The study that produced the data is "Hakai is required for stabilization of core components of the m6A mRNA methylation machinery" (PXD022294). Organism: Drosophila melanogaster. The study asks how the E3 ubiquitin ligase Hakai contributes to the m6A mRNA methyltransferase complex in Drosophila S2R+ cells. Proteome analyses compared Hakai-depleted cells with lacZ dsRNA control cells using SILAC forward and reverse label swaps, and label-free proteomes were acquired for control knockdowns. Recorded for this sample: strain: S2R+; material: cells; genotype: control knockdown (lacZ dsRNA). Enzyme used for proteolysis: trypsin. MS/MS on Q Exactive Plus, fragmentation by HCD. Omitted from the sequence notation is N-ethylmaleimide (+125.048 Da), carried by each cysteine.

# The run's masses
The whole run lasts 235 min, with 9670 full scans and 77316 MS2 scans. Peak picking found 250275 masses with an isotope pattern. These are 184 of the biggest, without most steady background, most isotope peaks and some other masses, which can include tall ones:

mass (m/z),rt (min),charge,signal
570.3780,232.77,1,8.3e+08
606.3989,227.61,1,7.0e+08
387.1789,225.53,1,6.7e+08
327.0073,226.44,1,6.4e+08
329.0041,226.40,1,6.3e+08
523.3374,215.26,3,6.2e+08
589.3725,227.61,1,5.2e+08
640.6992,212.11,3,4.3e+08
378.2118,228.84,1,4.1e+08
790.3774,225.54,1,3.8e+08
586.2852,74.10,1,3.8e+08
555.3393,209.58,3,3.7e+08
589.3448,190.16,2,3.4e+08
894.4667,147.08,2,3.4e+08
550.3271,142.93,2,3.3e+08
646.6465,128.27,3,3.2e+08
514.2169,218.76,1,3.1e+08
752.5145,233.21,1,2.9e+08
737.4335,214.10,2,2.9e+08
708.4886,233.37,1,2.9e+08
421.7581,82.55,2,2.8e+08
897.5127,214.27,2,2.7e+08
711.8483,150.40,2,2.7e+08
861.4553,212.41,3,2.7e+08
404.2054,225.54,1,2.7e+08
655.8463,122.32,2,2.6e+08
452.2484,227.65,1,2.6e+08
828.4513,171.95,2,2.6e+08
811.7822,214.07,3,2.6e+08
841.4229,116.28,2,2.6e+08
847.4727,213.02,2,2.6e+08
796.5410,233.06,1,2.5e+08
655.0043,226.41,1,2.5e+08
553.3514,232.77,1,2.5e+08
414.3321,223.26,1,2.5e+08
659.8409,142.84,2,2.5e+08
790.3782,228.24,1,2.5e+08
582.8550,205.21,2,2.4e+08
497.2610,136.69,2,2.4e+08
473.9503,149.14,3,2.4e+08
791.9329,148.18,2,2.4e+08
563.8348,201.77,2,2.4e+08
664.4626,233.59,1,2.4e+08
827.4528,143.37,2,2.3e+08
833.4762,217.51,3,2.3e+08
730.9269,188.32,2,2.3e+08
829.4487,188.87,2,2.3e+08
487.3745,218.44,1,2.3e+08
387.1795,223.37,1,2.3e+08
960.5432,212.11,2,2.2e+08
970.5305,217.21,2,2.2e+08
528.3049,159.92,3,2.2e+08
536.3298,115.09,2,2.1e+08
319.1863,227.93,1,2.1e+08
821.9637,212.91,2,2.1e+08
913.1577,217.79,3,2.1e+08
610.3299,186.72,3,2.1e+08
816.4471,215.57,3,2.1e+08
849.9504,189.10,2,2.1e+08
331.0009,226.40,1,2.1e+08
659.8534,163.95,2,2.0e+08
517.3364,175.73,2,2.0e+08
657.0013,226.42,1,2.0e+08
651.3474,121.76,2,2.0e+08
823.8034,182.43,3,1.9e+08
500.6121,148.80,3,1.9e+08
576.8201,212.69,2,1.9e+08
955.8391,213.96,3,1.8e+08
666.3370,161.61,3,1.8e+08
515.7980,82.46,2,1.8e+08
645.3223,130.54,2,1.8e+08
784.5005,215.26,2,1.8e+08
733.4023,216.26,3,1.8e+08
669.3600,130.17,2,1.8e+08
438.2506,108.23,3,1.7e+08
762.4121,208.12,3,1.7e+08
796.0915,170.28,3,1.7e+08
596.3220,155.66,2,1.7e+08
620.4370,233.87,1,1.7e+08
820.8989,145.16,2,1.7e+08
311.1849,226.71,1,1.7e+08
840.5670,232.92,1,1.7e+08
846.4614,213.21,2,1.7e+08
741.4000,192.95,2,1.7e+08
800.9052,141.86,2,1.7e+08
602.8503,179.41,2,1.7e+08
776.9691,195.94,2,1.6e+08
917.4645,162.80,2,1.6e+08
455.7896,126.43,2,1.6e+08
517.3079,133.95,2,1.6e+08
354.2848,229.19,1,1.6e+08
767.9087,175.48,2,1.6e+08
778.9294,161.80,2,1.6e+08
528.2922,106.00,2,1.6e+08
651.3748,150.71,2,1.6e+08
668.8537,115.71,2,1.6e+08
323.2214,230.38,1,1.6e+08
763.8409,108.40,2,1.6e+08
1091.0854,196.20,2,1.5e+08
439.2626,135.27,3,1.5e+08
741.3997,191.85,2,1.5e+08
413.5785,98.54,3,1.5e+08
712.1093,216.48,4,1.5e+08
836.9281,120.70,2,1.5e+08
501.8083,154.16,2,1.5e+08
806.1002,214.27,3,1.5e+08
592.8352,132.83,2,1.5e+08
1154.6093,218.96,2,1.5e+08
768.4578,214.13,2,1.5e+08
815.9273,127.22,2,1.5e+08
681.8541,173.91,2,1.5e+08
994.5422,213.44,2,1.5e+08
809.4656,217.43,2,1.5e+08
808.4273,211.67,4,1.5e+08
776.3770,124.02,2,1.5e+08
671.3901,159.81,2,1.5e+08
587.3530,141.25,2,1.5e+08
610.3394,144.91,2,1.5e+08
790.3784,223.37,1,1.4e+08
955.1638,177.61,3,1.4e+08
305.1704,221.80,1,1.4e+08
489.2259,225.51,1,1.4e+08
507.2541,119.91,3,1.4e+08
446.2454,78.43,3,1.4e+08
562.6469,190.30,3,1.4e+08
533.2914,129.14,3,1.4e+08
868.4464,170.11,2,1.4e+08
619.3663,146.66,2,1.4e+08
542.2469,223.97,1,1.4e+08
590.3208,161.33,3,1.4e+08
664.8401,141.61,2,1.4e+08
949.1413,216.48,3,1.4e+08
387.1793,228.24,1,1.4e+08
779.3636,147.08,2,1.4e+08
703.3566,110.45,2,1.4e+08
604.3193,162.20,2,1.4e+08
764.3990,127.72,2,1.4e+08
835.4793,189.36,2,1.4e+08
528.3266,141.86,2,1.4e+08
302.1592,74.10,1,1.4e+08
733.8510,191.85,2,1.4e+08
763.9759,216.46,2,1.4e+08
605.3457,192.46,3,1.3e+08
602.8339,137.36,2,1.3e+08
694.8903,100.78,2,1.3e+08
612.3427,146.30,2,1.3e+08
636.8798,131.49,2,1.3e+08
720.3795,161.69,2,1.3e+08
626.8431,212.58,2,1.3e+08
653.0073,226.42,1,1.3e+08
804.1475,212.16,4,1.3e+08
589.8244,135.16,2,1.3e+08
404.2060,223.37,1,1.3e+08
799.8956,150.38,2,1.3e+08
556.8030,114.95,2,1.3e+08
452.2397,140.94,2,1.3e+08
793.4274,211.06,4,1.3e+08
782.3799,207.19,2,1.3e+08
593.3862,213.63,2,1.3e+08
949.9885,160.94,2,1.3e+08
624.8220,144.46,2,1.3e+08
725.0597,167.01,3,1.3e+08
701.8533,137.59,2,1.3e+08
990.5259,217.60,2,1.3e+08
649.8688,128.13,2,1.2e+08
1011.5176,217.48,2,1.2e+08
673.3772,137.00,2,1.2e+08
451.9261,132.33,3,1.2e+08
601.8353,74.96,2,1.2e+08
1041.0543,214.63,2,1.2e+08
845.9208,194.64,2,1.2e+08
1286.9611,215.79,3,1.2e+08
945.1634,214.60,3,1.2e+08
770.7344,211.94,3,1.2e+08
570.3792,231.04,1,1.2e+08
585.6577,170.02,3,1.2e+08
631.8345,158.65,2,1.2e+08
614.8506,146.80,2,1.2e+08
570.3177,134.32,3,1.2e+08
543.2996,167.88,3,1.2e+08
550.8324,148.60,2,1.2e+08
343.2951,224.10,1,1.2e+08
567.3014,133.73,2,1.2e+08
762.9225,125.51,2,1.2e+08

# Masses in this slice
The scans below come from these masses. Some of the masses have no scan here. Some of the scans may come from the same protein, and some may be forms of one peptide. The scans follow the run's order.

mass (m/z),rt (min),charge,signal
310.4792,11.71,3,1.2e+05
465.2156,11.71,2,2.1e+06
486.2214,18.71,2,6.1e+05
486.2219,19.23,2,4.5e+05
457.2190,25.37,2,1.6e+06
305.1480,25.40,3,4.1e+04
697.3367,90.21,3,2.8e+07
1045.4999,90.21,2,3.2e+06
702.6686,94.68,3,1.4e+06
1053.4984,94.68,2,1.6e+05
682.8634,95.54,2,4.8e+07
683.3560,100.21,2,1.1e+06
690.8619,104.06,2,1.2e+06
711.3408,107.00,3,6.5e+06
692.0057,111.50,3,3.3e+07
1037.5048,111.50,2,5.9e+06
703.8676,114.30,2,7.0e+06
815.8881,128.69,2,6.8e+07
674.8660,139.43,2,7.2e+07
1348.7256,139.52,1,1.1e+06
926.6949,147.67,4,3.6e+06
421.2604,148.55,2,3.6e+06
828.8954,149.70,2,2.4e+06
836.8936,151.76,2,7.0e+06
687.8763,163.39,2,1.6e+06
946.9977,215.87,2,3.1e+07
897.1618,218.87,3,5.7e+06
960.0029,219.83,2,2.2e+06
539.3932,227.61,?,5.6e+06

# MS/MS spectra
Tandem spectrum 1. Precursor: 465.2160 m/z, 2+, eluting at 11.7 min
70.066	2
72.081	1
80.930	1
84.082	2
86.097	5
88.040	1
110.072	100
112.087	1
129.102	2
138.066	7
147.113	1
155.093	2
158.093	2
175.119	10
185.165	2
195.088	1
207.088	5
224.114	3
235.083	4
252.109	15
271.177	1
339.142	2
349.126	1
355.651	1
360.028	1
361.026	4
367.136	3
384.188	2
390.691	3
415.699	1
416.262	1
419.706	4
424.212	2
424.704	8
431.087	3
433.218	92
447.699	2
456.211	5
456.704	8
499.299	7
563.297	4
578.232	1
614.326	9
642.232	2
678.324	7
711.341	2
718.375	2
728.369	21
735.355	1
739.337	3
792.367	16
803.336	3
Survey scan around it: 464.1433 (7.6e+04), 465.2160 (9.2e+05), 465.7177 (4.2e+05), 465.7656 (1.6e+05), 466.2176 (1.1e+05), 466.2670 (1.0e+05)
Peaks accounted for: {"175.119": "y1 +R", "416.262": "y3 +QI", "563.297": "y4 +M[Oxidation]", "678.324": "y5 +D", "792.367": "y6 +N", "252.109": "b2 +HN", "367.136": "b3 +D", "642.232": "b5 +M[Oxidation]Q", "158.093": "y1-NH3", "271.177": "y2-NH3", "499.299": "y4-CH4SO", "614.326": "y5-CH4SO", "728.369": "y6-CH4SO", "235.083": "b2-NH3", "349.126": "b3-H2O", "578.232": "b5-CH4SO", "224.114": "a2", "339.142": "a3", "433.218": "p-CH4SO²⁺", "456.211": "p-H2O²⁺", "456.704": "p-NH3²⁺", "86.097": "imm(L/I)", "88.040": "imm(D)", "110.072": "imm(H)", "112.087": "imm(R-NH3)"}
Proposed peptide: HNDM[Oxidation]QIR (confidence 99%)
From: Eukaryotic translation initiation factor 3 subunit A (eIF3a, Q9VN25)

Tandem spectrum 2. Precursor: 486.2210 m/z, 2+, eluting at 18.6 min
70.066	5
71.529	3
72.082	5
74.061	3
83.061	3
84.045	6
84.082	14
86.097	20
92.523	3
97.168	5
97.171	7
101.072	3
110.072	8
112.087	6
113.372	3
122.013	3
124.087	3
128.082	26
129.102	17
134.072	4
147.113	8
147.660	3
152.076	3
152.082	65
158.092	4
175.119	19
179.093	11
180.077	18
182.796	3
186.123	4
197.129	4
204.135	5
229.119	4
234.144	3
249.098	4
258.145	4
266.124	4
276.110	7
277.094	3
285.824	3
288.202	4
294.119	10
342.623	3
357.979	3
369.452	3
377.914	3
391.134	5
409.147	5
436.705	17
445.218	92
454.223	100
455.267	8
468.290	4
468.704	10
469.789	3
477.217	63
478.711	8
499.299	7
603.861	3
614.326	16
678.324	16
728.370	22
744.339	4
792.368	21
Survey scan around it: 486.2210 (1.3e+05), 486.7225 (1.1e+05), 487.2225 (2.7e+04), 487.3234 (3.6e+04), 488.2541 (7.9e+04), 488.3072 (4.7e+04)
Relative to scan 1, this peptide measures about 42.01 Da heavier. The peaks in common include that scan's y1, y5 and y6. Shifted by that mass: that scan's b2 to 294.119, b3 to 409.147.
Peaks accounted for: {"175.119": "y1 +R", "288.202": "y2 +I", "678.324": "y5 +DM[Oxidation]Q", "792.368": "y6 +N", "180.077": "b1 +[Acetyl]-H", "294.119": "b2 +N", "409.147": "b3 +D", "342.623": "b5²⁺ +M[Oxidation]Q", "158.092": "y1-NH3", "499.299": "y4-CH4SO", "614.326": "y5-CH4SO", "728.370": "y6-CH4SO", "276.110": "b2-H2O", "277.094": "b2-NH3", "391.134": "b3-H2O", "152.082": "a1", "266.124": "a2", "454.223": "p-CH4SO²⁺", "477.217": "p-H2O²⁺", "84.045": "imm(Q-NH3)", "86.097": "imm(L/I)", "101.072": "imm(Q)", "110.072": "imm(H)", "112.087": "imm(R-NH3)"}
Proposed peptide: [Acetyl]-HNDM[Oxidation]QIR (confidence 90%)
From: Eukaryotic translation initiation factor 3 subunit A (eIF3a, Q9VN25)

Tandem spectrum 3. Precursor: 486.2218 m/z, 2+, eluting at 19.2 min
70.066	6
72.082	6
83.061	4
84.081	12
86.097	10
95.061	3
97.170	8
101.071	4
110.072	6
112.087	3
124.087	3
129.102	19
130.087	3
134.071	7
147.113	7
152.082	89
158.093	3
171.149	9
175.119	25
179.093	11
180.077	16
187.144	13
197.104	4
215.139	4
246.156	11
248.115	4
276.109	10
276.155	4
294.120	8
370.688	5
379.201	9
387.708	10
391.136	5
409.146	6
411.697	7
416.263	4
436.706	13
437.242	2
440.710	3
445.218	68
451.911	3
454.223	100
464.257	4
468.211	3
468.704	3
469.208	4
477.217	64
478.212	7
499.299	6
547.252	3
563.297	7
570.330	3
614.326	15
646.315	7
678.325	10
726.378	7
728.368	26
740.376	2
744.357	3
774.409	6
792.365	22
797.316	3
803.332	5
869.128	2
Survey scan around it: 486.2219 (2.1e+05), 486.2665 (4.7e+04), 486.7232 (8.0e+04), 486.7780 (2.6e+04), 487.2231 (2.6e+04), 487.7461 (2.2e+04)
The same precursor as scan 2. Shared peaks include that scan's b1, b2, b3, y1, y5 and y6.
Peaks accounted for: {"175.119": "y1 +R", "416.263": "y3 +QI", "563.297": "y4 +M[Oxidation]", "678.325": "y5 +D", "792.365": "y6 +N", "180.077": "b1 +[Acetyl]-H", "294.120": "b2 +N", "409.146": "b3 +D", "158.093": "y1-NH3", "499.299": "y4-CH4SO", "614.326": "y5-CH4SO", "728.368": "y6-CH4SO", "276.109": "b2-H2O", "391.136": "b3-H2O", "152.082": "a1", "454.223": "p-CH4SO²⁺", "477.217": "p-H2O²⁺", "86.097": "imm(L/I)", "101.071": "imm(Q)", "110.072": "imm(H)", "112.087": "imm(R-NH3)"}
Proposed peptide: [Acetyl]-HNDM[Oxidation]QIR (confidence 90%)
From: Eukaryotic translation initiation factor 3 subunit A (eIF3a, Q9VN25)

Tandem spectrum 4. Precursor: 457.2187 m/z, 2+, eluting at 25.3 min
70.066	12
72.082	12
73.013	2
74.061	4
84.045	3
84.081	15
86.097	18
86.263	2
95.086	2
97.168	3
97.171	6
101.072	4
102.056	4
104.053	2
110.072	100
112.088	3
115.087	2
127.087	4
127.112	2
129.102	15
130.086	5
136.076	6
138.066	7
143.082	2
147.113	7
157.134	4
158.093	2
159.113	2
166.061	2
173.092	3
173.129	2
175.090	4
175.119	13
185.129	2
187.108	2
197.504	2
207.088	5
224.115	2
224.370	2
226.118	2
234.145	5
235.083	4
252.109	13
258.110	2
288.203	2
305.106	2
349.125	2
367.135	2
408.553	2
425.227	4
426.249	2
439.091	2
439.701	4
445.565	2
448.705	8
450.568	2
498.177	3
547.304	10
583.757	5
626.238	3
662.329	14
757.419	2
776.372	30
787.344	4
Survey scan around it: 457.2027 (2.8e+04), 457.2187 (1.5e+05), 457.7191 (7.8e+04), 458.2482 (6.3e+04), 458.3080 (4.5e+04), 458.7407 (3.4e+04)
Against scan 1, this peptide measures about 15.99 Da lighter. Recurring here: scan 1's b2, b3 and y1. Shifted by that mass: scan 1's b5 to 626.238, y4 to 547.304, y5 to 662.329, y6 to 776.372.
Peaks accounted for: {"175.119": "y1 +R", "288.203": "y2 +I", "547.304": "y4 +MQ", "662.329": "y5 +D", "776.372": "y6 +N", "252.109": "b2 +HN", "367.135": "b3 +D", "498.177": "b4 +M", "626.238": "b5 +Q", "158.093": "y1-NH3", "235.083": "b2-NH3", "349.125": "b3-H2O", "305.106": "b5-NH3²⁺", "224.115": "a2", "448.705": "p-NH3²⁺", "84.045": "imm(Q-NH3)", "86.097": "imm(L/I)", "101.072": "imm(Q)", "104.053": "imm(M)", "110.072": "imm(H)", "112.088": "imm(R-NH3)"}
Proposed peptide: HNDMQIR (confidence 99%)
From: Eukaryotic translation initiation factor 3 subunit A (eIF3a, Q9VN25)

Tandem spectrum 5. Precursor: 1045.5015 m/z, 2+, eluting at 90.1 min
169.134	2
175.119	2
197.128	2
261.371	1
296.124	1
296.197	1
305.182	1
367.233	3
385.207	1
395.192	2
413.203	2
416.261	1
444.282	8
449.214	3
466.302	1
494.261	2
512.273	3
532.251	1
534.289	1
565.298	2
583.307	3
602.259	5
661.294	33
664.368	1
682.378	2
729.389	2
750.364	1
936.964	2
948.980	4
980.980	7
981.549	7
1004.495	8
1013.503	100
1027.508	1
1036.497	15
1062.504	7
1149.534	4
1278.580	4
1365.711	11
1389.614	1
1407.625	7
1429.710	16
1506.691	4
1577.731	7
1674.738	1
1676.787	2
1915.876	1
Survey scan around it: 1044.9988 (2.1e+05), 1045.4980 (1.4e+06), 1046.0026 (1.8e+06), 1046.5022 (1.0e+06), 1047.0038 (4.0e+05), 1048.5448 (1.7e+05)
Peaks accounted for: {"175.119": "y1 +R", "416.261": "y3 +QI", "729.389": "y6 +PSE", "1429.710": "y13", "980.980": "y17²⁺", "449.214": "b3 +EYR", "661.294": "b5 +PD", "1674.738": "b15", "1915.876": "b17 +QI", "1365.711": "y13-CH4SO", "948.980": "y17-CH4SO²⁺", "1013.503": "p-CH4SO²⁺", "1036.497": "p-H2O²⁺", "532.251": "internal YRPD"}
Proposed peptide: EYRPDGPALQSM[Oxidation]PSEQIR (confidence 90%)
From: Eukaryotic translation initiation factor 3 subunit A (eIF3a, Q9VN25)
Likely co-fragmented peptide: ESPVVAVEESPSQSETQSAK [z=2] - y3 305.182, b4 413.203, b5 512.273, y5 534.289, b6 583.307, b7 682.378, y7 750.364, y10 1062.504, y11 1149.534, y12 1278.580, y13 1407.625, y14 1506.691, y15 1577.731, y16 1676.787

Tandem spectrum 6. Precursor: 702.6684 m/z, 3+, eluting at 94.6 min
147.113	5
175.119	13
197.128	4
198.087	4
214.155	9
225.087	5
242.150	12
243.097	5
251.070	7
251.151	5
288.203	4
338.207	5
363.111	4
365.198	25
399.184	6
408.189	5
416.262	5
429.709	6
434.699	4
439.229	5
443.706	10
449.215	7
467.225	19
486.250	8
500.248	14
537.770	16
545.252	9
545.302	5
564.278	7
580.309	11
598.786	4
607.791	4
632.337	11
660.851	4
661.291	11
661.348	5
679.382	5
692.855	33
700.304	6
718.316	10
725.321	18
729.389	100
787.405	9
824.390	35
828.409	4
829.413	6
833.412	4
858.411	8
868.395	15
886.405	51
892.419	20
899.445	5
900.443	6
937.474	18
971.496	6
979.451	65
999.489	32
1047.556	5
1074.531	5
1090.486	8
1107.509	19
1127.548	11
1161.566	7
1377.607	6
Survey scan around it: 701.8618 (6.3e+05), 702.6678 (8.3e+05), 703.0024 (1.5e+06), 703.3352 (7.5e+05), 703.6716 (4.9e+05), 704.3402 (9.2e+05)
Compared with scan 5, this peptide measures about 15.99 Da heavier. Recurring here: scan 5's b3, b5, y1, y3 and y6.
Peaks accounted for: {"175.119": "y1 +R", "288.203": "y2 +I", "416.262": "y3 +Q", "545.302": "y4 +E", "632.337": "y5 +S", "729.389": "y6 +P", "365.198": "y6²⁺", "892.419": "y7 +M[Dioxidation]", "979.451": "y8 +S", "1107.509": "y9 +Q", "449.215": "b3 +EYR", "661.291": "b5 +PD", "718.316": "b6 +G", "408.189": "b7²⁺ +P", "886.405": "b8 +A", "443.706": "b8²⁺", "999.489": "b9 +L", "500.248": "b9²⁺", "1127.548": "b10 +Q", "564.278": "b10²⁺", "607.791": "b11²⁺ +S", "1377.607": "b12 +M[Dioxidation]", "1090.486": "y9-NH3", "545.252": "y9-H2O²⁺", "700.304": "b6-H2O", "399.184": "b7-H2O²⁺", "868.395": "b8-H2O", "434.699": "b8-H2O²⁺", "598.786": "b11-H2O²⁺", "858.411": "a8", "971.496": "a9", "214.155": "internal LQ-CO", "242.150": "internal LQ", "251.070": "internal SM[Dioxidation]"}
Proposed peptide: EYRPDGPALQSM[Dioxidation]PSEQIR (confidence 90%)
From: Eukaryotic translation initiation factor 3 subunit A (eIF3a, Q9VN25)

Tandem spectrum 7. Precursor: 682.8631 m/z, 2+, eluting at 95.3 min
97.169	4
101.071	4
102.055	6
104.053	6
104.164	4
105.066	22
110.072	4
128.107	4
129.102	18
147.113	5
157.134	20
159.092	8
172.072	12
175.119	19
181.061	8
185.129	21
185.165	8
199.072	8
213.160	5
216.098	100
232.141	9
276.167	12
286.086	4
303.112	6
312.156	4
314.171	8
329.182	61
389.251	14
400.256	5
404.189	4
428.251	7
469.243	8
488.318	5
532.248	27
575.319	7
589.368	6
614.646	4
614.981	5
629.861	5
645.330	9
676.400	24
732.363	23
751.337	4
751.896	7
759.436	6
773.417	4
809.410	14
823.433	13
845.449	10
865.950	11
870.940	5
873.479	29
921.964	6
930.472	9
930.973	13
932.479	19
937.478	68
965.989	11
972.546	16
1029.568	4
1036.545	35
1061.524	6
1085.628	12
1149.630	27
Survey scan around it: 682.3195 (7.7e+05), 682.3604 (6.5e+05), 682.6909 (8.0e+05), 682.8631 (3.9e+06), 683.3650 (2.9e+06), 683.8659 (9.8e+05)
Peaks accounted for: {"175.119": "y1 +R", "276.167": "y2 +T", "389.251": "y3 +L", "488.318": "y4 +V", "589.368": "y5 +T", "676.400": "y6 +S", "823.433": "y7 +M[Oxidation]", "937.478": "y8 +N", "469.243": "y8²⁺", "1036.545": "y9 +V", "1149.630": "y10 +L", "575.319": "y10²⁺", "216.098": "b2 +SQ", "329.182": "b3 +L", "428.251": "b4 +V", "759.436": "y7-CH4SO", "873.479": "y8-CH4SO", "972.546": "y9-CH4SO", "1085.628": "y10-CH4SO", "199.072": "b2-NH3", "312.156": "b3-NH3", "400.256": "a4", "185.165": "internal LV-CO", "213.160": "internal LV", "101.071": "imm(Q)", "104.053": "imm(M)"}
Proposed peptide: SQLVNM[Oxidation]STVLTR (confidence 99%)
From: Eukaryotic translation initiation factor 3 subunit A (eIF3a, Q9VN25)

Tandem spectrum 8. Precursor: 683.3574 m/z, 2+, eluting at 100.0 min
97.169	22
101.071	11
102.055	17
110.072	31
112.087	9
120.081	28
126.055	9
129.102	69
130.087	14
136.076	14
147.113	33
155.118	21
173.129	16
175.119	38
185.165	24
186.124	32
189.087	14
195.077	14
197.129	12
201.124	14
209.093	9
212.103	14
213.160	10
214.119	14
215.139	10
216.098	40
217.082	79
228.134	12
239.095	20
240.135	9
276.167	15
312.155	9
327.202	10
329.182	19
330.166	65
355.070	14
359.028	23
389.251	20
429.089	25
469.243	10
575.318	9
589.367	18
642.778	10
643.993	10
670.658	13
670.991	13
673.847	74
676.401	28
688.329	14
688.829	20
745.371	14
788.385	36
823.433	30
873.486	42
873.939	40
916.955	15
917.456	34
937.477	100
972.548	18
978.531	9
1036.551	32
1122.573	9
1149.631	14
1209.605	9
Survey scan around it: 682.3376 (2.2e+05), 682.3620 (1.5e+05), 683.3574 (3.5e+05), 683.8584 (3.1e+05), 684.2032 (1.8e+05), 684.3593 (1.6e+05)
Relative to scan 7, the neutral mass is about 0.99 Da heavier. Shared peaks include scan 7's y5, y6, y7, y8, y8²⁺, y9, y10 and y10²⁺. Moved by the same mass: scan 7's b2 to 217.082, b3 to 330.166.
Peaks accounted for: {"175.119": "y1 +R", "276.167": "y2 +T", "389.251": "y3 +L", "589.367": "y5 +TV", "676.401": "y6 +S", "823.433": "y7 +M[Oxidation]", "937.477": "y8 +N", "469.243": "y8²⁺", "1036.551": "y9 +V", "1149.631": "y10 +L", "575.318": "y10²⁺", "217.082": "b2 +SQ[Deamidated]", "330.166": "b3 +L", "972.548": "y9-CH4SO", "312.155": "b3-H2O", "189.087": "a2", "327.202": "internal LVN", "112.087": "imm(R-NH3)"}
Proposed peptide: SQ[Deamidated]LVNM[Oxidation]STVLTR (confidence 98%)
From: Eukaryotic translation initiation factor 3 subunit A (eIF3a, Q9VN25)

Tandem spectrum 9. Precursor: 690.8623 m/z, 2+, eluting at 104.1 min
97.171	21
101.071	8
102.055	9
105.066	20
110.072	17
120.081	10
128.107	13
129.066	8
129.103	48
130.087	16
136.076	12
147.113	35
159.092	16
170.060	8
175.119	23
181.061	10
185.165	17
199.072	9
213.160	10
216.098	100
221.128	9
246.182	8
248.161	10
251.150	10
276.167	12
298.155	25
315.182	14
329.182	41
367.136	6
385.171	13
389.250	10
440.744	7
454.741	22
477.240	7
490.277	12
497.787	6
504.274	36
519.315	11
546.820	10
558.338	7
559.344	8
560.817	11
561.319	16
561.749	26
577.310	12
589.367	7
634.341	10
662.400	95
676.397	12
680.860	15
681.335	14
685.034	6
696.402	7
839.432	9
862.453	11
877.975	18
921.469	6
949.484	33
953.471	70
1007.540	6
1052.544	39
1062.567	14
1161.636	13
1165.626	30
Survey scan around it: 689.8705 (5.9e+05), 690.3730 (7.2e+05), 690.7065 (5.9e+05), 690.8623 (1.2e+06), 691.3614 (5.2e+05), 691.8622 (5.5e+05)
Relative to scan 7, this peptide measures about 16.00 Da heavier. Shared peaks include that scan's b2, b3, y1, y2, y3, y5 and y6. Moved by the same mass, divided by the ion's charge: scan 7's y7 to 839.432, y8 to 953.471, y8²⁺ to 477.240, y9 to 1052.544, y10 to 1165.626.
Peaks accounted for: {"175.119": "y1 +R", "276.167": "y2 +T", "389.250": "y3 +L", "589.367": "y5 +TV", "676.397": "y6 +S", "839.432": "y7 +M[Dioxidation]", "953.471": "y8 +N", "477.240": "y8²⁺", "1052.544": "y9 +V", "1165.626": "y10 +L", "216.098": "b2 +SQ", "329.182": "b3 +L", "199.072": "b2-NH3", "101.071": "imm(Q)"}
Proposed peptide: SQLVNM[Dioxidation]STVLTR (confidence 90%)
From: Eukaryotic translation initiation factor 3 subunit A (eIF3a, Q9VN25)

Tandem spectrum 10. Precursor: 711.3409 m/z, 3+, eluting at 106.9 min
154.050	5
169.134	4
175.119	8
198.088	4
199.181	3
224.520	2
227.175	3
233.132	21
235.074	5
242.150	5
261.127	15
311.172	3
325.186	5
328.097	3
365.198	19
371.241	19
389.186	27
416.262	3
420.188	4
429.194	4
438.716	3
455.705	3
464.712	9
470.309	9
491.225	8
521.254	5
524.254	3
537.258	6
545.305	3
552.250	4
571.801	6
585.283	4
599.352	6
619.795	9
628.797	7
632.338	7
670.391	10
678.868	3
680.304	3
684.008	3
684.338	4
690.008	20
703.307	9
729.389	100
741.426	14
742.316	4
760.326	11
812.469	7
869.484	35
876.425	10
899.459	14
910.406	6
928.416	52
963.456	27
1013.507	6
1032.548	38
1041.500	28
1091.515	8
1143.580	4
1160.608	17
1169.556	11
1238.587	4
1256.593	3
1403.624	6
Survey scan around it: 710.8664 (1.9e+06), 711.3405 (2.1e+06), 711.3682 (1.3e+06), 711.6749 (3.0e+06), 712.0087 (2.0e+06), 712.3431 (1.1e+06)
Compared with scan 5, the neutral mass is about 42.01 Da heavier. The peaks in common include scan 5's y1, y3 and y6. Shifted by that mass: scan 5's b3 to 491.225, b5 to 703.307.
Peaks accounted for: {"175.119": "y1 +R", "416.262": "y3 +QI", "545.305": "y4 +E", "632.338": "y5 +S", "729.389": "y6 +P", "365.198": "y6²⁺", "876.425": "y7 +M[Oxidation]", "438.716": "y7²⁺", "963.456": "y8 +S", "1091.515": "y9 +Q", "491.225": "b3 +[Acetyl]-EYR", "703.307": "b5 +PD", "760.326": "b6 +G", "429.194": "b7²⁺ +P", "928.416": "b8 +A", "464.712": "b8²⁺", "1041.500": "b9 +L", "521.254": "b9²⁺", "1169.556": "b10 +Q", "585.283": "b10²⁺", "1256.593": "b11 +S", "628.797": "b11²⁺", "1403.624": "b12 +M[Oxidation]", "899.459": "y8-CH4SO", "537.258": "y9-H2O²⁺", "742.316": "b6-H2O", "420.188": "b7-H2O²⁺", "910.406": "b8-H2O", "455.705": "b8-H2O²⁺", "1238.587": "b11-H2O", "619.795": "b11-H2O²⁺", "1013.507": "a9", "690.008": "p-CH4SO³⁺", "235.074": "internal SM[Oxidation]", "242.150": "internal LQ"}
Proposed peptide: [Acetyl]-EYRPDGPALQSM[Oxidation]PSEQIR (confidence 60%)
From: Eukaryotic translation initiation factor 3 subunit A (eIF3a, Q9VN25), if the peptide is right

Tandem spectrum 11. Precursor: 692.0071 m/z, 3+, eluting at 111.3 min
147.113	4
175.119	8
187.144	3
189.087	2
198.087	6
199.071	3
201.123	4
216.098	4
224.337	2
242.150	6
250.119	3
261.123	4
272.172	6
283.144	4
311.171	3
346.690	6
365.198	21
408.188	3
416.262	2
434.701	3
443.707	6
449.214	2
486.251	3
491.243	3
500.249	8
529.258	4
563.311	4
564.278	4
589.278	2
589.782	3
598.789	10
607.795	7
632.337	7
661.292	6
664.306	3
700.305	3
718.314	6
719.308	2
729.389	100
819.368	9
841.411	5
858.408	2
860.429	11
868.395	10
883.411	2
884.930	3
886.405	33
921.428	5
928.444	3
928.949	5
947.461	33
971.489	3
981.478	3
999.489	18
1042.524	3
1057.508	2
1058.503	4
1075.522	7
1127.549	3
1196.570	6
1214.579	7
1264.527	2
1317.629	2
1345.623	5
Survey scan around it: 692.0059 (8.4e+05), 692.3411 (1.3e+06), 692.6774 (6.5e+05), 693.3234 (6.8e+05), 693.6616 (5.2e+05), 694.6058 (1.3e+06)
Against scan 5, the neutral mass is about 15.99 Da lighter. Shared peaks include scan 5's b3, b5, y1, y3 and y6.
Peaks accounted for: {"175.119": "y1 +R", "416.262": "y3 +QI", "632.337": "y5 +SE", "729.389": "y6 +P", "365.198": "y6²⁺", "860.429": "y7 +M", "947.461": "y8 +S", "1075.522": "y9 +Q", "449.214": "b3 +EYR", "661.292": "b5 +PD", "718.314": "b6 +G", "408.188": "b7²⁺ +P", "886.405": "b8 +A", "443.707": "b8²⁺", "999.489": "b9 +L", "500.249": "b9²⁺", "1127.549": "b10 +Q", "564.278": "b10²⁺", "1214.579": "b11 +S", "607.795": "b11²⁺", "1345.623": "b12 +M", "1057.508": "y9-H2O", "1058.503": "y9-NH3", "529.258": "y9-H2O²⁺", "700.305": "b6-H2O", "868.395": "b8-H2O", "434.701": "b8-H2O²⁺", "981.478": "b9-H2O", "491.243": "b9-H2O²⁺", "1196.570": "b11-H2O", "598.789": "b11-H2O²⁺", "664.306": "b12-H2O²⁺", "858.408": "a8", "971.489": "a9", "1317.629": "a12", "198.087": "internal QS-H2O", "216.098": "internal QS", "242.150": "internal LQ"}
Proposed peptide: EYRPDGPALQSMPSEQIR (confidence 99%)
From: Eukaryotic translation initiation factor 3 subunit A (eIF3a, Q9VN25)

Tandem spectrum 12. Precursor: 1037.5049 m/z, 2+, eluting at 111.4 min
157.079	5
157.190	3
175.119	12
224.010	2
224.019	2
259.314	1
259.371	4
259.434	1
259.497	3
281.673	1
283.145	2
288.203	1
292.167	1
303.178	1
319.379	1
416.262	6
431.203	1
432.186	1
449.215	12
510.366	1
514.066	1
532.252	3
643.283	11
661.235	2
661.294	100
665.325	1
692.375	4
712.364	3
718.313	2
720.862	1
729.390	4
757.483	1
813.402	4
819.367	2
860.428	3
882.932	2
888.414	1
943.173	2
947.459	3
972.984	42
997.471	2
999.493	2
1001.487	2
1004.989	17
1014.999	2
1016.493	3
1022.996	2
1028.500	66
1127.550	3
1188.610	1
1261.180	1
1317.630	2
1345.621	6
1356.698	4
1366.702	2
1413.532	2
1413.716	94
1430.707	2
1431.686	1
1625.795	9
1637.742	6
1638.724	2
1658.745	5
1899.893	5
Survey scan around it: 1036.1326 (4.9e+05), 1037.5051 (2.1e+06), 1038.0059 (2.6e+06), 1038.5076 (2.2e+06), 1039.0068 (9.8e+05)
Same neutral mass as scan 11, at another charge and at about the same time. The peaks in common include that scan's b9, b10, b12, y1, y3, y6, y7 and y8.
Peaks accounted for: {"175.119": "y1 +R", "288.203": "y2 +I", "416.262": "y3 +Q", "729.390": "y6 +PSE", "860.428": "y7 +M", "947.459": "y8 +S", "1188.610": "y10 +LQ", "1356.698": "y12 +PA", "1413.716": "y13 +G", "1625.795": "y15 +PD", "813.402": "y15²⁺", "972.984": "y17²⁺ +YR", "449.215": "b3 +EYR", "661.294": "b5 +PD", "718.313": "b6 +G", "999.493": "b9 +PAL", "1127.550": "b10 +Q", "1345.621": "b12 +SM", "1658.745": "b15 +PSE", "1899.893": "b17 +QI", "712.364": "y6-NH3", "882.932": "y16-NH3²⁺", "431.203": "b3-H2O", "432.186": "b3-NH3", "643.283": "b5-H2O", "1317.630": "a12", "1028.500": "p-H2O²⁺", "532.252": "internal YRPD"}
Proposed peptide: EYRPDGPALQSMPSEQIR (confidence 99%)
From: Eukaryotic translation initiation factor 3 subunit A (eIF3a, Q9VN25)

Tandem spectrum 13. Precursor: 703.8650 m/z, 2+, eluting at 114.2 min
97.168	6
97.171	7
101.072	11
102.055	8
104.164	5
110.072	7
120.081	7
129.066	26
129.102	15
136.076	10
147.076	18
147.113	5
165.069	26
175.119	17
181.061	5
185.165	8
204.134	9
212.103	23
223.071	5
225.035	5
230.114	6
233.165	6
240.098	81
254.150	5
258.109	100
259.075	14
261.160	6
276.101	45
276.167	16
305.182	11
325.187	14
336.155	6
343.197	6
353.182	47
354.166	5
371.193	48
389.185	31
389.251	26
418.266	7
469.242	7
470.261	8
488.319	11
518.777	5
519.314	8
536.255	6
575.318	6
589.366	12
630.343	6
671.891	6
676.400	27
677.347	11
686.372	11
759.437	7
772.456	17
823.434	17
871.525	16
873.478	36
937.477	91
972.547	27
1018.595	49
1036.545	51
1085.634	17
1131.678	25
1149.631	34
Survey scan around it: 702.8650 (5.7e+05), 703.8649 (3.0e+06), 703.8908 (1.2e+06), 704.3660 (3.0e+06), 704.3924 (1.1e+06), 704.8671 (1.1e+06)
Compared with scan 7, the neutral mass is about 42.00 Da heavier. The peaks in common include scan 7's y5, y6, y7, y8, y8²⁺, y9, y10 and y10²⁺. Moved by the same mass: scan 7's b2 to 258.109, b3 to 371.193, b4 to 470.261.
Peaks accounted for: {"175.119": "y1 +R", "276.167": "y2 +T", "389.251": "y3 +L", "488.319": "y4 +V", "589.366": "y5 +T", "676.400": "y6 +S", "823.434": "y7 +M[Oxidation]", "937.477": "y8 +N", "469.242": "y8²⁺", "1036.545": "y9 +V", "518.777": "y9²⁺", "1149.631": "y10 +L", "575.318": "y10²⁺", "258.109": "b2 +[Acetyl]-SQ", "371.193": "b3 +L", "470.261": "b4 +V", "759.437": "y7-CH4SO", "873.478": "y8-CH4SO", "972.547": "y9-CH4SO", "1085.634": "y10-CH4SO", "630.343": "y11-H2O²⁺", "240.098": "b2-H2O", "353.182": "b3-H2O", "354.166": "b3-NH3", "102.055": "a1", "230.114": "a2", "343.197": "a3", "101.072": "imm(Q)"}
Proposed peptide: [Acetyl]-SQLVNM[Oxidation]STVLTR (confidence 80%)
From: Eukaryotic translation initiation factor 3 subunit A (eIF3a, Q9VN25), if the peptide is right

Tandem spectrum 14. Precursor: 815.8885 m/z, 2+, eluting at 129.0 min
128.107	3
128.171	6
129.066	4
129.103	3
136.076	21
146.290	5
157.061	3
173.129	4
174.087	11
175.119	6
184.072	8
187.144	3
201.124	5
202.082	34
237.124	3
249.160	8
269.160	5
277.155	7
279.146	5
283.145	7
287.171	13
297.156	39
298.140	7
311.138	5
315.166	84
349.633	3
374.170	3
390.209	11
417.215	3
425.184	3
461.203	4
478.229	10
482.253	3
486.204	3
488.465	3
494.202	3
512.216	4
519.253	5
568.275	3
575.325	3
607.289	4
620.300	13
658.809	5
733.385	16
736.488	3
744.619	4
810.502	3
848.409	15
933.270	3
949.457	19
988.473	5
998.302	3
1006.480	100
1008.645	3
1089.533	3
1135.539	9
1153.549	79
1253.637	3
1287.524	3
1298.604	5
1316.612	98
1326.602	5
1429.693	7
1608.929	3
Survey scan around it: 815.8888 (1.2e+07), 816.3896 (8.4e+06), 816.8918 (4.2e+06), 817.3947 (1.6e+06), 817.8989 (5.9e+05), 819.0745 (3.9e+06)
Peaks accounted for: {"175.119": "y1 +R", "390.209": "y3 +SQ", "519.253": "y4 +E", "620.300": "y5 +T", "733.385": "y6 +L", "848.409": "y7 +D", "949.457": "y8 +T", "1006.480": "y9 +G", "1153.549": "y10 +F", "1316.612": "y11 +Y", "658.809": "y11²⁺", "1429.693": "y12 +I", "202.082": "b2 +NS", "315.166": "b3 +I", "478.229": "b4 +Y", "988.473": "y9-H2O", "1135.539": "y10-H2O", "568.275": "y10-H2O²⁺", "1298.604": "y11-H2O", "184.072": "b2-H2O", "297.156": "b3-H2O", "298.140": "b3-NH3", "461.203": "b4-NH3", "607.289": "b5-H2O", "174.087": "a2", "287.171": "a3", "173.129": "internal SI-CO", "201.124": "internal SI", "249.160": "internal IY-CO", "277.155": "internal IY", "283.145": "internal YF-CO", "311.138": "internal YF", "136.076": "imm(Y)"}
Proposed peptide: NSIYFGTDLTESQR (confidence 99%)
From: Eukaryotic translation initiation factor 3 subunit A (eIF3a, Q9VN25)

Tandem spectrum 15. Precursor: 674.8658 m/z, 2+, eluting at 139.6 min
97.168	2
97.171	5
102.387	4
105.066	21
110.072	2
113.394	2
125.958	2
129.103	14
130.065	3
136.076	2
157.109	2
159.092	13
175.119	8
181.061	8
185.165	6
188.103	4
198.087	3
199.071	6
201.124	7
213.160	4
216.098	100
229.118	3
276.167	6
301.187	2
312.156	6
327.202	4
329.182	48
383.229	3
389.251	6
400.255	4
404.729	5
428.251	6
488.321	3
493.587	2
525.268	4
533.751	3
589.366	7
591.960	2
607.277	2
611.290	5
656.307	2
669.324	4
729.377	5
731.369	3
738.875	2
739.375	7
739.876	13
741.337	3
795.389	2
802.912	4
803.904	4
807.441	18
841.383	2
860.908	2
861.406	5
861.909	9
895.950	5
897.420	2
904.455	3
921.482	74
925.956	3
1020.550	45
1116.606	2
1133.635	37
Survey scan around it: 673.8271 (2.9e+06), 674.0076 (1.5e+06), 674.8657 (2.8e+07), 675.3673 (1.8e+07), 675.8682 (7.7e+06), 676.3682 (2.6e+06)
Relative to scan 7, this peptide measures about 15.99 Da lighter. Shared peaks include scan 7's b2, b3, b4, y1, y2, y3, y4 and y5. Shifted by that mass: that scan's y7 to 807.441, y8 to 921.482, y9 to 1020.550, y10 to 1133.635.
Peaks accounted for: {"175.119": "y1 +R", "276.167": "y2 +T", "389.251": "y3 +L", "488.321": "y4 +V", "589.366": "y5 +T", "807.441": "y7 +MS", "921.482": "y8 +N", "1020.550": "y9 +V", "1133.635": "y10 +L", "216.098": "b2 +SQ", "329.182": "b3 +L", "428.251": "b4 +V", "861.406": "b8", "157.109": "y1-H2O", "904.455": "y8-NH3", "1116.606": "y10-NH3", "198.087": "b2-H2O", "199.071": "b2-NH3", "312.156": "b3-NH3", "525.268": "b5-NH3", "656.307": "b6-NH3", "188.103": "a2", "301.187": "a3", "400.255": "a4", "185.165": "internal LV-CO", "201.124": "internal TV", "213.160": "internal LV", "327.202": "internal LVN"}
Proposed peptide: SQLVNMSTVLTR (confidence 99%)
From: Eukaryotic translation initiation factor 3 subunit A (eIF3a, Q9VN25)

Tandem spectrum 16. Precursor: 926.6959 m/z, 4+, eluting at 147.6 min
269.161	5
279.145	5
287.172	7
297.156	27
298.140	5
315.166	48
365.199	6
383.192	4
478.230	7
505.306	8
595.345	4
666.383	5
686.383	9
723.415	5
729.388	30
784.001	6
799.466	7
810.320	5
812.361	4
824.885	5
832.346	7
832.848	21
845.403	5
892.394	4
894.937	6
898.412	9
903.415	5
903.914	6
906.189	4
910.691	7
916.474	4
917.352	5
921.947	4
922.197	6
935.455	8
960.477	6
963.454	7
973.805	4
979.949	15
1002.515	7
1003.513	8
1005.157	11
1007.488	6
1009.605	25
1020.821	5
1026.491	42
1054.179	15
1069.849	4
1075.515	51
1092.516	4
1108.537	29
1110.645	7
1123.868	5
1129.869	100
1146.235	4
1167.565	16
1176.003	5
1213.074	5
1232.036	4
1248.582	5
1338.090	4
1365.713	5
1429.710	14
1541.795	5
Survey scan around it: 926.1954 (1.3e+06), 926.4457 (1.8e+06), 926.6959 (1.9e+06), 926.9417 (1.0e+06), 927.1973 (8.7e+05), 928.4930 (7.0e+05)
Peaks accounted for: {"729.388": "y6", "365.199": "y6²⁺", "963.454": "y8 +SM[Oxidation]", "1429.710": "y13", "935.455": "y24³⁺", "973.805": "y25³⁺ +D", "1007.488": "y26³⁺ +T", "1026.491": "y27³⁺ +G", "1075.515": "y28³⁺ +F", "1129.869": "y29³⁺ +Y", "1167.565": "y30³⁺ +I", "315.166": "b3 +NSI", "478.230": "b4 +Y", "1365.713": "y13-CH4SO", "297.156": "b3-H2O", "298.140": "b3-NH3", "287.172": "a3"}
Proposed peptide: NSIYFGTDLTESQREYRPDGPALQSM[Oxidation]PSEQIR isolated at M+2 (confidence 85%)
From: Eukaryotic translation initiation factor 3 subunit A (eIF3a, Q9VN25)

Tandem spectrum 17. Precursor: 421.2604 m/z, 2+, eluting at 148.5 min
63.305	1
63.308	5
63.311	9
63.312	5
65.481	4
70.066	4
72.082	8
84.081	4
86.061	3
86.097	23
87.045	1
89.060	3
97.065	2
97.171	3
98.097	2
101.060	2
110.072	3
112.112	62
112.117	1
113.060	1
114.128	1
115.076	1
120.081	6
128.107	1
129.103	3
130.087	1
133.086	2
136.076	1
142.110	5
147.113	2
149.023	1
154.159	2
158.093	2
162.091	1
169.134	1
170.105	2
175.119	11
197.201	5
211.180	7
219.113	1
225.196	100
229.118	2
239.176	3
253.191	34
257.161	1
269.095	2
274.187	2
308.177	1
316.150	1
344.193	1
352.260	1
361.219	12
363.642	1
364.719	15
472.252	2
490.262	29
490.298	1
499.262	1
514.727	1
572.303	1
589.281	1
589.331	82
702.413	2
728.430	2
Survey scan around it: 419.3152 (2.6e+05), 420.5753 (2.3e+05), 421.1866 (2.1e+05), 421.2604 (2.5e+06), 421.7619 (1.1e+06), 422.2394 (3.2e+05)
Peaks accounted for: {"175.119": "y1 +R", "274.187": "y2 +V", "361.219": "y3 +S", "490.262": "y4 +E", "589.331": "y5 +V", "702.413": "y6 +L", "253.191": "b2 +[Delta:H(2)C(2)]-LL", "352.260": "b3 +V", "158.093": "y1-NH3", "257.161": "y2-NH3", "344.193": "y3-NH3", "472.252": "y4-H2O", "572.303": "y5-NH3", "112.112": "a1", "225.196": "a2", "229.118": "internal VE", "316.150": "internal VES", "72.082": "imm(V)", "86.097": "imm(L/I)"}
Proposed peptide: [Delta:H(2)C(2)]-LLVESVR (confidence 80%)
From: Eukaryotic translation initiation factor 3 subunit A (eIF3a, Q9VN25), if the peptide is right

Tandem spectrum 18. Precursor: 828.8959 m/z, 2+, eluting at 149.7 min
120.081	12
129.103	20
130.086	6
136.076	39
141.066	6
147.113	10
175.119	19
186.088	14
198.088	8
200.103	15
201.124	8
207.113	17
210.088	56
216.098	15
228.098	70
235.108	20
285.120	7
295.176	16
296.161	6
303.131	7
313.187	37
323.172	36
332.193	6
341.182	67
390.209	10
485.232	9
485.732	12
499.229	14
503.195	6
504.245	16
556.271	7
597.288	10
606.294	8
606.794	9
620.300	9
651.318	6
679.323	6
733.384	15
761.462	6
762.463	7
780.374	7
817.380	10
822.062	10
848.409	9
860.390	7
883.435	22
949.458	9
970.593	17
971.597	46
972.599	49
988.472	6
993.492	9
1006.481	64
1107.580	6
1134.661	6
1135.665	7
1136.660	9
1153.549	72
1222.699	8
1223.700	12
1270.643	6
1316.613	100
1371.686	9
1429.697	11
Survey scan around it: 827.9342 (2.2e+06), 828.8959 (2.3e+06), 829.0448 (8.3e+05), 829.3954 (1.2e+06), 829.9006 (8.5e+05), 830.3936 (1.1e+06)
Compared with scan 14, the neutral mass is about 26.01 Da heavier. The peaks in common include that scan's y5, y6, y7, y8, y9, y10, y11 and y12. Shifted by that mass: that scan's b2 to 228.098, b3 to 341.182, b4 to 504.245.
Peaks accounted for: {"175.119": "y1 +R", "390.209": "y3 +SQ", "620.300": "y5 +TE", "733.384": "y6 +L", "848.409": "y7 +D", "949.458": "y8 +T", "1006.481": "y9 +G", "1153.549": "y10 +F", "1316.613": "y11 +Y", "1429.697": "y12 +I", "141.066": "b1 +[Delta:H(2)C(2)]-N", "228.098": "b2 +S", "341.182": "b3 +I", "504.245": "b4 +Y", "651.318": "b5 +F", "988.472": "y9-H2O", "210.088": "b2-H2O", "323.172": "b3-H2O", "200.103": "a2", "313.187": "a3", "198.088": "internal SQ-H2O", "201.124": "internal SI", "216.098": "internal SQ", "120.081": "imm(F)", "136.076": "imm(Y)"}
Proposed peptide: [Delta:H(2)C(2)]-NSIYFGTDLTESQR (confidence 90%)
From: Eukaryotic translation initiation factor 3 subunit A (eIF3a, Q9VN25)

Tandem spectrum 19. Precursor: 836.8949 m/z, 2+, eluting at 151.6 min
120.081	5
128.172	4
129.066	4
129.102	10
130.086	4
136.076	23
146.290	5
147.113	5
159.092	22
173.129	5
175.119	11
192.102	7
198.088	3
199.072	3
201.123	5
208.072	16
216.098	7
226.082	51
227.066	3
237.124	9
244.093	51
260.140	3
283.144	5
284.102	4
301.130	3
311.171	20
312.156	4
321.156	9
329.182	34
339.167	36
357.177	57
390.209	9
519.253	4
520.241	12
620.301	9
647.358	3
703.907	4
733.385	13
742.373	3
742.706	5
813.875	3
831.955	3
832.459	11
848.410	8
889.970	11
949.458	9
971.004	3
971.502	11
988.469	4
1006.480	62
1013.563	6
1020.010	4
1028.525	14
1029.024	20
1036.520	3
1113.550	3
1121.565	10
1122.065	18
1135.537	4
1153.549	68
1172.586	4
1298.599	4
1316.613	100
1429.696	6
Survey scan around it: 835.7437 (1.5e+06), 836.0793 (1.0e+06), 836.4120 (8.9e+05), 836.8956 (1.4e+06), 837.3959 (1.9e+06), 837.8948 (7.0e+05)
Compared with scan 14, the neutral mass is about 42.01 Da heavier. The peaks in common include scan 14's y5, y6, y7, y8, y9, y10, y11 and y12. Shifted by that mass: scan 14's b2 to 244.093, b3 to 357.177, b4 to 520.241.
Peaks accounted for: {"175.119": "y1 +R", "390.209": "y3 +SQ", "519.253": "y4 +E", "620.301": "y5 +T", "733.385": "y6 +L", "848.410": "y7 +D", "949.458": "y8 +T", "1006.480": "y9 +G", "1153.549": "y10 +F", "1316.613": "y11 +Y", "1429.696": "y12 +I", "244.093": "b2 +[Acetyl]-NS", "357.177": "b3 +I", "520.241": "b4 +Y", "988.469": "y9-H2O", "1135.537": "y10-H2O", "1298.599": "y11-H2O", "226.082": "b2-H2O", "227.066": "b2-NH3", "339.167": "b3-H2O", "129.066": "a1", "216.098": "a2", "329.182": "a3", "173.129": "internal SI-CO", "201.123": "internal SI", "120.081": "imm(F)", "136.076": "imm(Y)"}
Proposed peptide: [Acetyl]-NSIYFGTDLTESQR (confidence 90%)
From: Eukaryotic translation initiation factor 3 subunit A (eIF3a, Q9VN25)

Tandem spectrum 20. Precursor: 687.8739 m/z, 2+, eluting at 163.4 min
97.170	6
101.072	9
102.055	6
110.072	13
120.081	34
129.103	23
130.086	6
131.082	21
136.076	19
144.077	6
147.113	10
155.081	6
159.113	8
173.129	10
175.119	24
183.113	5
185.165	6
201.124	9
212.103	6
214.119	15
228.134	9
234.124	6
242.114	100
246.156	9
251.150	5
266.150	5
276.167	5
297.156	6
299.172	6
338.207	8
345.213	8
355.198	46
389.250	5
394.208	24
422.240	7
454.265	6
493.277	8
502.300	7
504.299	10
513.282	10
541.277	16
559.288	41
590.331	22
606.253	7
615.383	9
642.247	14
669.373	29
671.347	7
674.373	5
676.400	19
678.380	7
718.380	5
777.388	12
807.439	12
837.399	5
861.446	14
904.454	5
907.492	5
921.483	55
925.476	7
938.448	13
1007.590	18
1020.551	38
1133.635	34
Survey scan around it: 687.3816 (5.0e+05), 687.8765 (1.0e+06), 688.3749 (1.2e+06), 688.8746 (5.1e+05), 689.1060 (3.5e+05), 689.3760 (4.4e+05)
Against scan 15, the neutral mass is about 26.02 Da heavier. The peaks in common include that scan's y1, y2, y3, y7, y8, y9 and y10. Moved by the same mass: that scan's b2 to 242.114, b3 to 355.198, b4 to 454.265.
Peaks accounted for: {"175.119": "y1 +R", "276.167": "y2 +T", "389.250": "y3 +L", "676.400": "y6 +STV", "807.439": "y7 +M", "921.483": "y8 +N", "1020.551": "y9 +V", "1133.635": "y10 +L", "242.114": "b2 +[Delta:H(2)C(2)]-SQ", "355.198": "b3 +L", "454.265": "b4 +V", "904.454": "y8-NH3", "214.119": "a2", "101.072": "imm(Q)"}
Proposed peptide: [Delta:H(2)C(2)]-SQLVNMSTVLTR (confidence 85%)
From: Eukaryotic translation initiation factor 3 subunit A (eIF3a, Q9VN25)

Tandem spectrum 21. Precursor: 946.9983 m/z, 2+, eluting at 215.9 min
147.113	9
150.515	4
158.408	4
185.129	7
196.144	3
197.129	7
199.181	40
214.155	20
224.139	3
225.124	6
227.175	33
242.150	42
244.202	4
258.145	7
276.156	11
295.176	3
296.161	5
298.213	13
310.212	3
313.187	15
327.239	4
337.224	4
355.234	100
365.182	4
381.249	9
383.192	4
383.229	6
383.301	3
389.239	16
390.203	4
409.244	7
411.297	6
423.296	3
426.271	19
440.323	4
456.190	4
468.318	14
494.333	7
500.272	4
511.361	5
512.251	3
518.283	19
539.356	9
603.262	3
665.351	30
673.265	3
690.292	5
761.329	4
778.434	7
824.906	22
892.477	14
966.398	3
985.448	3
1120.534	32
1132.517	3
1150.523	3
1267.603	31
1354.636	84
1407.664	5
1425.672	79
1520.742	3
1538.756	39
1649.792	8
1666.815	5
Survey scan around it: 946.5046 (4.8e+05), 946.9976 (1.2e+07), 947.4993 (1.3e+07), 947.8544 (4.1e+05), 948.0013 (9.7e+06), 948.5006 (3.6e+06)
Peaks accounted for: {"147.113": "y1 +K", "276.156": "y2 +E", "389.239": "y3 +L", "518.283": "y4 +E", "665.351": "y5 +F", "778.434": "y6 +I", "892.477": "y7 +N", "1120.534": "y8 +C", "1267.603": "y9 +F", "1354.636": "y10 +S", "1425.672": "y11 +A", "1538.756": "y12 +L", "1666.815": "y13 +Q", "227.175": "b2 +LL", "355.234": "b3 +Q", "468.318": "b4 +L", "539.356": "b5 +A", "258.145": "y2-H2O", "500.272": "y4-H2O", "1407.664": "y11-H2O", "1520.742": "y12-H2O", "1649.792": "y13-NH3", "824.906": "y13-H2O²⁺", "337.224": "b3-H2O", "199.181": "a2", "327.239": "a3", "440.323": "a4", "511.361": "a5", "185.129": "internal LA", "214.155": "internal LQ-CO", "242.150": "internal LQ", "313.187": "internal QLA", "390.203": "internal IFE", "426.271": "internal LQLA", "456.190": "internal CNI", "603.262": "internal FCNI"}
Proposed peptide: LLQLASFCNIFELEK (confidence 99%)
From: Eukaryotic translation initiation factor 3 subunit A (eIF3a, Q9VN25)

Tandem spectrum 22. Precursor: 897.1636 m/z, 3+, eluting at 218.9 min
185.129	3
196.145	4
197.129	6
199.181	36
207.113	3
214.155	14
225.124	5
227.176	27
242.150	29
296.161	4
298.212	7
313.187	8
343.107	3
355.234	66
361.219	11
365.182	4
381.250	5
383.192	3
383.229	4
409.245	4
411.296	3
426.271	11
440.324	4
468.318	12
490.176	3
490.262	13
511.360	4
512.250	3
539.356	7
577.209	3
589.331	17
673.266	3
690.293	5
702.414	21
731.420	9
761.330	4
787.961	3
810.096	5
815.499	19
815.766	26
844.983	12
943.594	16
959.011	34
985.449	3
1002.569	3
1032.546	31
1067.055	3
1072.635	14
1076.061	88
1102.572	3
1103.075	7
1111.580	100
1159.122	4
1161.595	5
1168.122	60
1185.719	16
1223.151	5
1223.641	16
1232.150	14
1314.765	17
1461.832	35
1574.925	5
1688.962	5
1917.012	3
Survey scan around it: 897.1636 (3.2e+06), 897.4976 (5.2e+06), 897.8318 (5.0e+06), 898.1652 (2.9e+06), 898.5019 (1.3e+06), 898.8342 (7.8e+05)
Compared with scan 21, this peptide measures about 796.49 Da heavier. Recurring here: scan 21's b2, b3, b4 and b5. Moved by the same mass: scan 21's y1 to 943.594 (y8 here), y2 to 1072.635 (y9 here), y3 to 1185.719 (y10 here), y4 to 1314.765 (y11 here), y5 to 1461.832 (y12 here).
Peaks accounted for: {"361.219": "y3 +SVR", "490.262": "y4 +E", "589.331": "y5 +V", "702.414": "y6 +L", "815.499": "y7 +L", "943.594": "y8 +K", "1072.635": "y9 +E", "1185.719": "y10 +L", "1314.765": "y11 +E", "1461.832": "y12 +F", "731.420": "y12²⁺", "1574.925": "y13 +I", "787.961": "y13²⁺", "1688.962": "y14 +N", "844.983": "y14²⁺", "1917.012": "y15 +C", "959.011": "y15²⁺", "1032.546": "y16²⁺ +F", "1076.061": "y17²⁺ +S", "1111.580": "y18²⁺ +A", "1168.122": "y19²⁺ +L", "1232.150": "y20²⁺ +Q", "227.176": "b2 +LL", "355.234": "b3 +Q", "468.318": "b4 +L", "539.356": "b5 +A", "1067.055": "y17-H2O²⁺", "1102.572": "y18-H2O²⁺", "1103.075": "y18-NH3²⁺", "1159.122": "y19-H2O²⁺", "1223.151": "y20-H2O²⁺", "1223.641": "y20-NH3²⁺", "199.181": "a2", "440.324": "a4", "511.360": "a5", "185.129": "internal LA", "214.155": "internal LQ-CO", "242.150": "internal LQ", "313.187": "internal QLA", "343.107": "internal CN", "426.271": "internal LQLA", "490.176": "internal FCN", "577.209": "internal SFCN"}
Proposed peptide: LLQLASFCNIFELEKLLVESVR (confidence 99%)
From: Eukaryotic translation initiation factor 3 subunit A (eIF3a, Q9VN25)

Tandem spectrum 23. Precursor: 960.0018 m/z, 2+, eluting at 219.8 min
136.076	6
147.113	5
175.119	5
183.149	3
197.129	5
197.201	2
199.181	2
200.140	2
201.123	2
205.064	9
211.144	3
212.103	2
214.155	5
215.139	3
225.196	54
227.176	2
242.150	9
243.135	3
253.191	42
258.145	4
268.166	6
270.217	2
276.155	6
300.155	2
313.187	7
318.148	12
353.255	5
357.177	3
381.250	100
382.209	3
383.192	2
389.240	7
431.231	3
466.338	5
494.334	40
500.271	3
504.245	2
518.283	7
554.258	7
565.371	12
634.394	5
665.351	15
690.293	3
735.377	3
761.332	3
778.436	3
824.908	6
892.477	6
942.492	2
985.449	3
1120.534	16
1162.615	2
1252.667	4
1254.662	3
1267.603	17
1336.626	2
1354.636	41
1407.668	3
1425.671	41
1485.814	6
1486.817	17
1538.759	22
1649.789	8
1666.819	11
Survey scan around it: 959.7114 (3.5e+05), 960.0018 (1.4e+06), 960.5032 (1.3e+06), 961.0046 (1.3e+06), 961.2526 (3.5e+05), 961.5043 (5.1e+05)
Compared with scan 21, this peptide measures about 26.01 Da heavier. The peaks in common include that scan's y6, y7, y8, y9, y10, y11, y12 and y13. Moved by the same mass: that scan's b3 to 381.250, b4 to 494.334, b5 to 565.371.
Peaks accounted for: {"147.113": "y1 +K", "276.155": "y2 +E", "389.240": "y3 +L", "518.283": "y4 +E", "665.351": "y5 +F", "778.436": "y6 +I", "892.477": "y7 +N", "1120.534": "y8 +C", "1267.603": "y9 +F", "1354.636": "y10 +S", "1425.671": "y11 +A", "1538.759": "y12 +L", "1666.819": "y13 +Q", "253.191": "b2 +[Delta:H(2)C(2)]-LL", "381.250": "b3 +Q", "494.334": "b4 +L", "565.371": "b5 +A", "1254.662": "b10", "258.145": "y2-H2O", "500.271": "y4-H2O", "1336.626": "y10-H2O", "1407.668": "y11-H2O", "1649.789": "y13-NH3", "824.908": "y13-H2O²⁺", "634.394": "b6-H2O", "225.196": "a2", "353.255": "a3", "466.338": "a4", "214.155": "internal LQ-CO", "215.139": "internal EL-CO", "242.150": "internal LQ", "243.135": "internal EL", "313.187": "internal QLA", "504.245": "internal NIFE"}
Proposed peptide: [Delta:H(2)C(2)]-LLQLASFCNIFELEK (confidence 90%)
From: Eukaryotic translation initiation factor 3 subunit A (eIF3a, Q9VN25)

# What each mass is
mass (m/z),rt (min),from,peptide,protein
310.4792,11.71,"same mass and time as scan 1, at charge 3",HNDM[Oxidation]QIR,eIF3a
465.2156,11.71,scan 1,HNDM[Oxidation]QIR,eIF3a
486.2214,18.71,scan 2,[Acetyl]-HNDM[Oxidation]QIR,eIF3a
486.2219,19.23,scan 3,[Acetyl]-HNDM[Oxidation]QIR,eIF3a
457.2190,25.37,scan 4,HNDMQIR,eIF3a
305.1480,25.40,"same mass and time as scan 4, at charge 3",HNDMQIR,eIF3a
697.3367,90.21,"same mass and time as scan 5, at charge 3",EYRPDGPALQSM[Oxidation]PSEQIR,eIF3a
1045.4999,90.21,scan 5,EYRPDGPALQSM[Oxidation]PSEQIR,eIF3a
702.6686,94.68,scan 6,EYRPDGPALQSM[Dioxidation]PSEQIR,eIF3a
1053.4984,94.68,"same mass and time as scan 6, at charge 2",EYRPDGPALQSM[Dioxidation]PSEQIR,eIF3a
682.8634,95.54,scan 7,SQLVNM[Oxidation]STVLTR,eIF3a
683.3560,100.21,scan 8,SQ[Deamidated]LVNM[Oxidation]STVLTR,eIF3a
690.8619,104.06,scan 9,SQLVNM[Dioxidation]STVLTR,eIF3a
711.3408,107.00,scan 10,[Acetyl]-EYRPDGPALQSM[Oxidation]PSEQIR (uncertain),"eIF3a, if the peptide is right"
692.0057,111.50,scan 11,EYRPDGPALQSMPSEQIR,eIF3a
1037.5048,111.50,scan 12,EYRPDGPALQSMPSEQIR,eIF3a
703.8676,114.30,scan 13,[Acetyl]-SQLVNM[Oxidation]STVLTR (uncertain),"eIF3a, if the peptide is right"
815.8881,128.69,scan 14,NSIYFGTDLTESQR,eIF3a
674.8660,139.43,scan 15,SQLVNMSTVLTR,eIF3a
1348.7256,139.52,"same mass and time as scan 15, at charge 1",SQLVNMSTVLTR,eIF3a
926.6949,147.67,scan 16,NSIYFGTDLTESQREYRPDGPALQSM[Oxidation]PSEQIR isolated at M+2,eIF3a
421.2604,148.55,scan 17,[Delta:H(2)C(2)]-LLVESVR (uncertain),"eIF3a, if the peptide is right"
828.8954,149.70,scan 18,[Delta:H(2)C(2)]-NSIYFGTDLTESQR,eIF3a
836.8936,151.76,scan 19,[Acetyl]-NSIYFGTDLTESQR,eIF3a
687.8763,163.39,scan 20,[Delta:H(2)C(2)]-SQLVNMSTVLTR,eIF3a
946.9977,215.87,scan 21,LLQLASFCNIFELEK,eIF3a
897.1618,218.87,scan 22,LLQLASFCNIFELEKLLVESVR,eIF3a
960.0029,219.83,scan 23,[Delta:H(2)C(2)]-LLQLASFCNIFELEK,eIF3a
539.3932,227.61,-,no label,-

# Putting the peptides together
- Scans 1, 2, 3, 4, 5, 6, 7, 8, 9, 11, 12, 14, 15, 16, 18, 19, 20, 21, 22 and 23: 7 peptides of Eukaryotic translation initiation factor 3 subunit A (eIF3a, Q9VN25). These scans cover residues 458-486 and 492-535 of its 1140 residues. Scans 10, 13 and 17 may belong here too.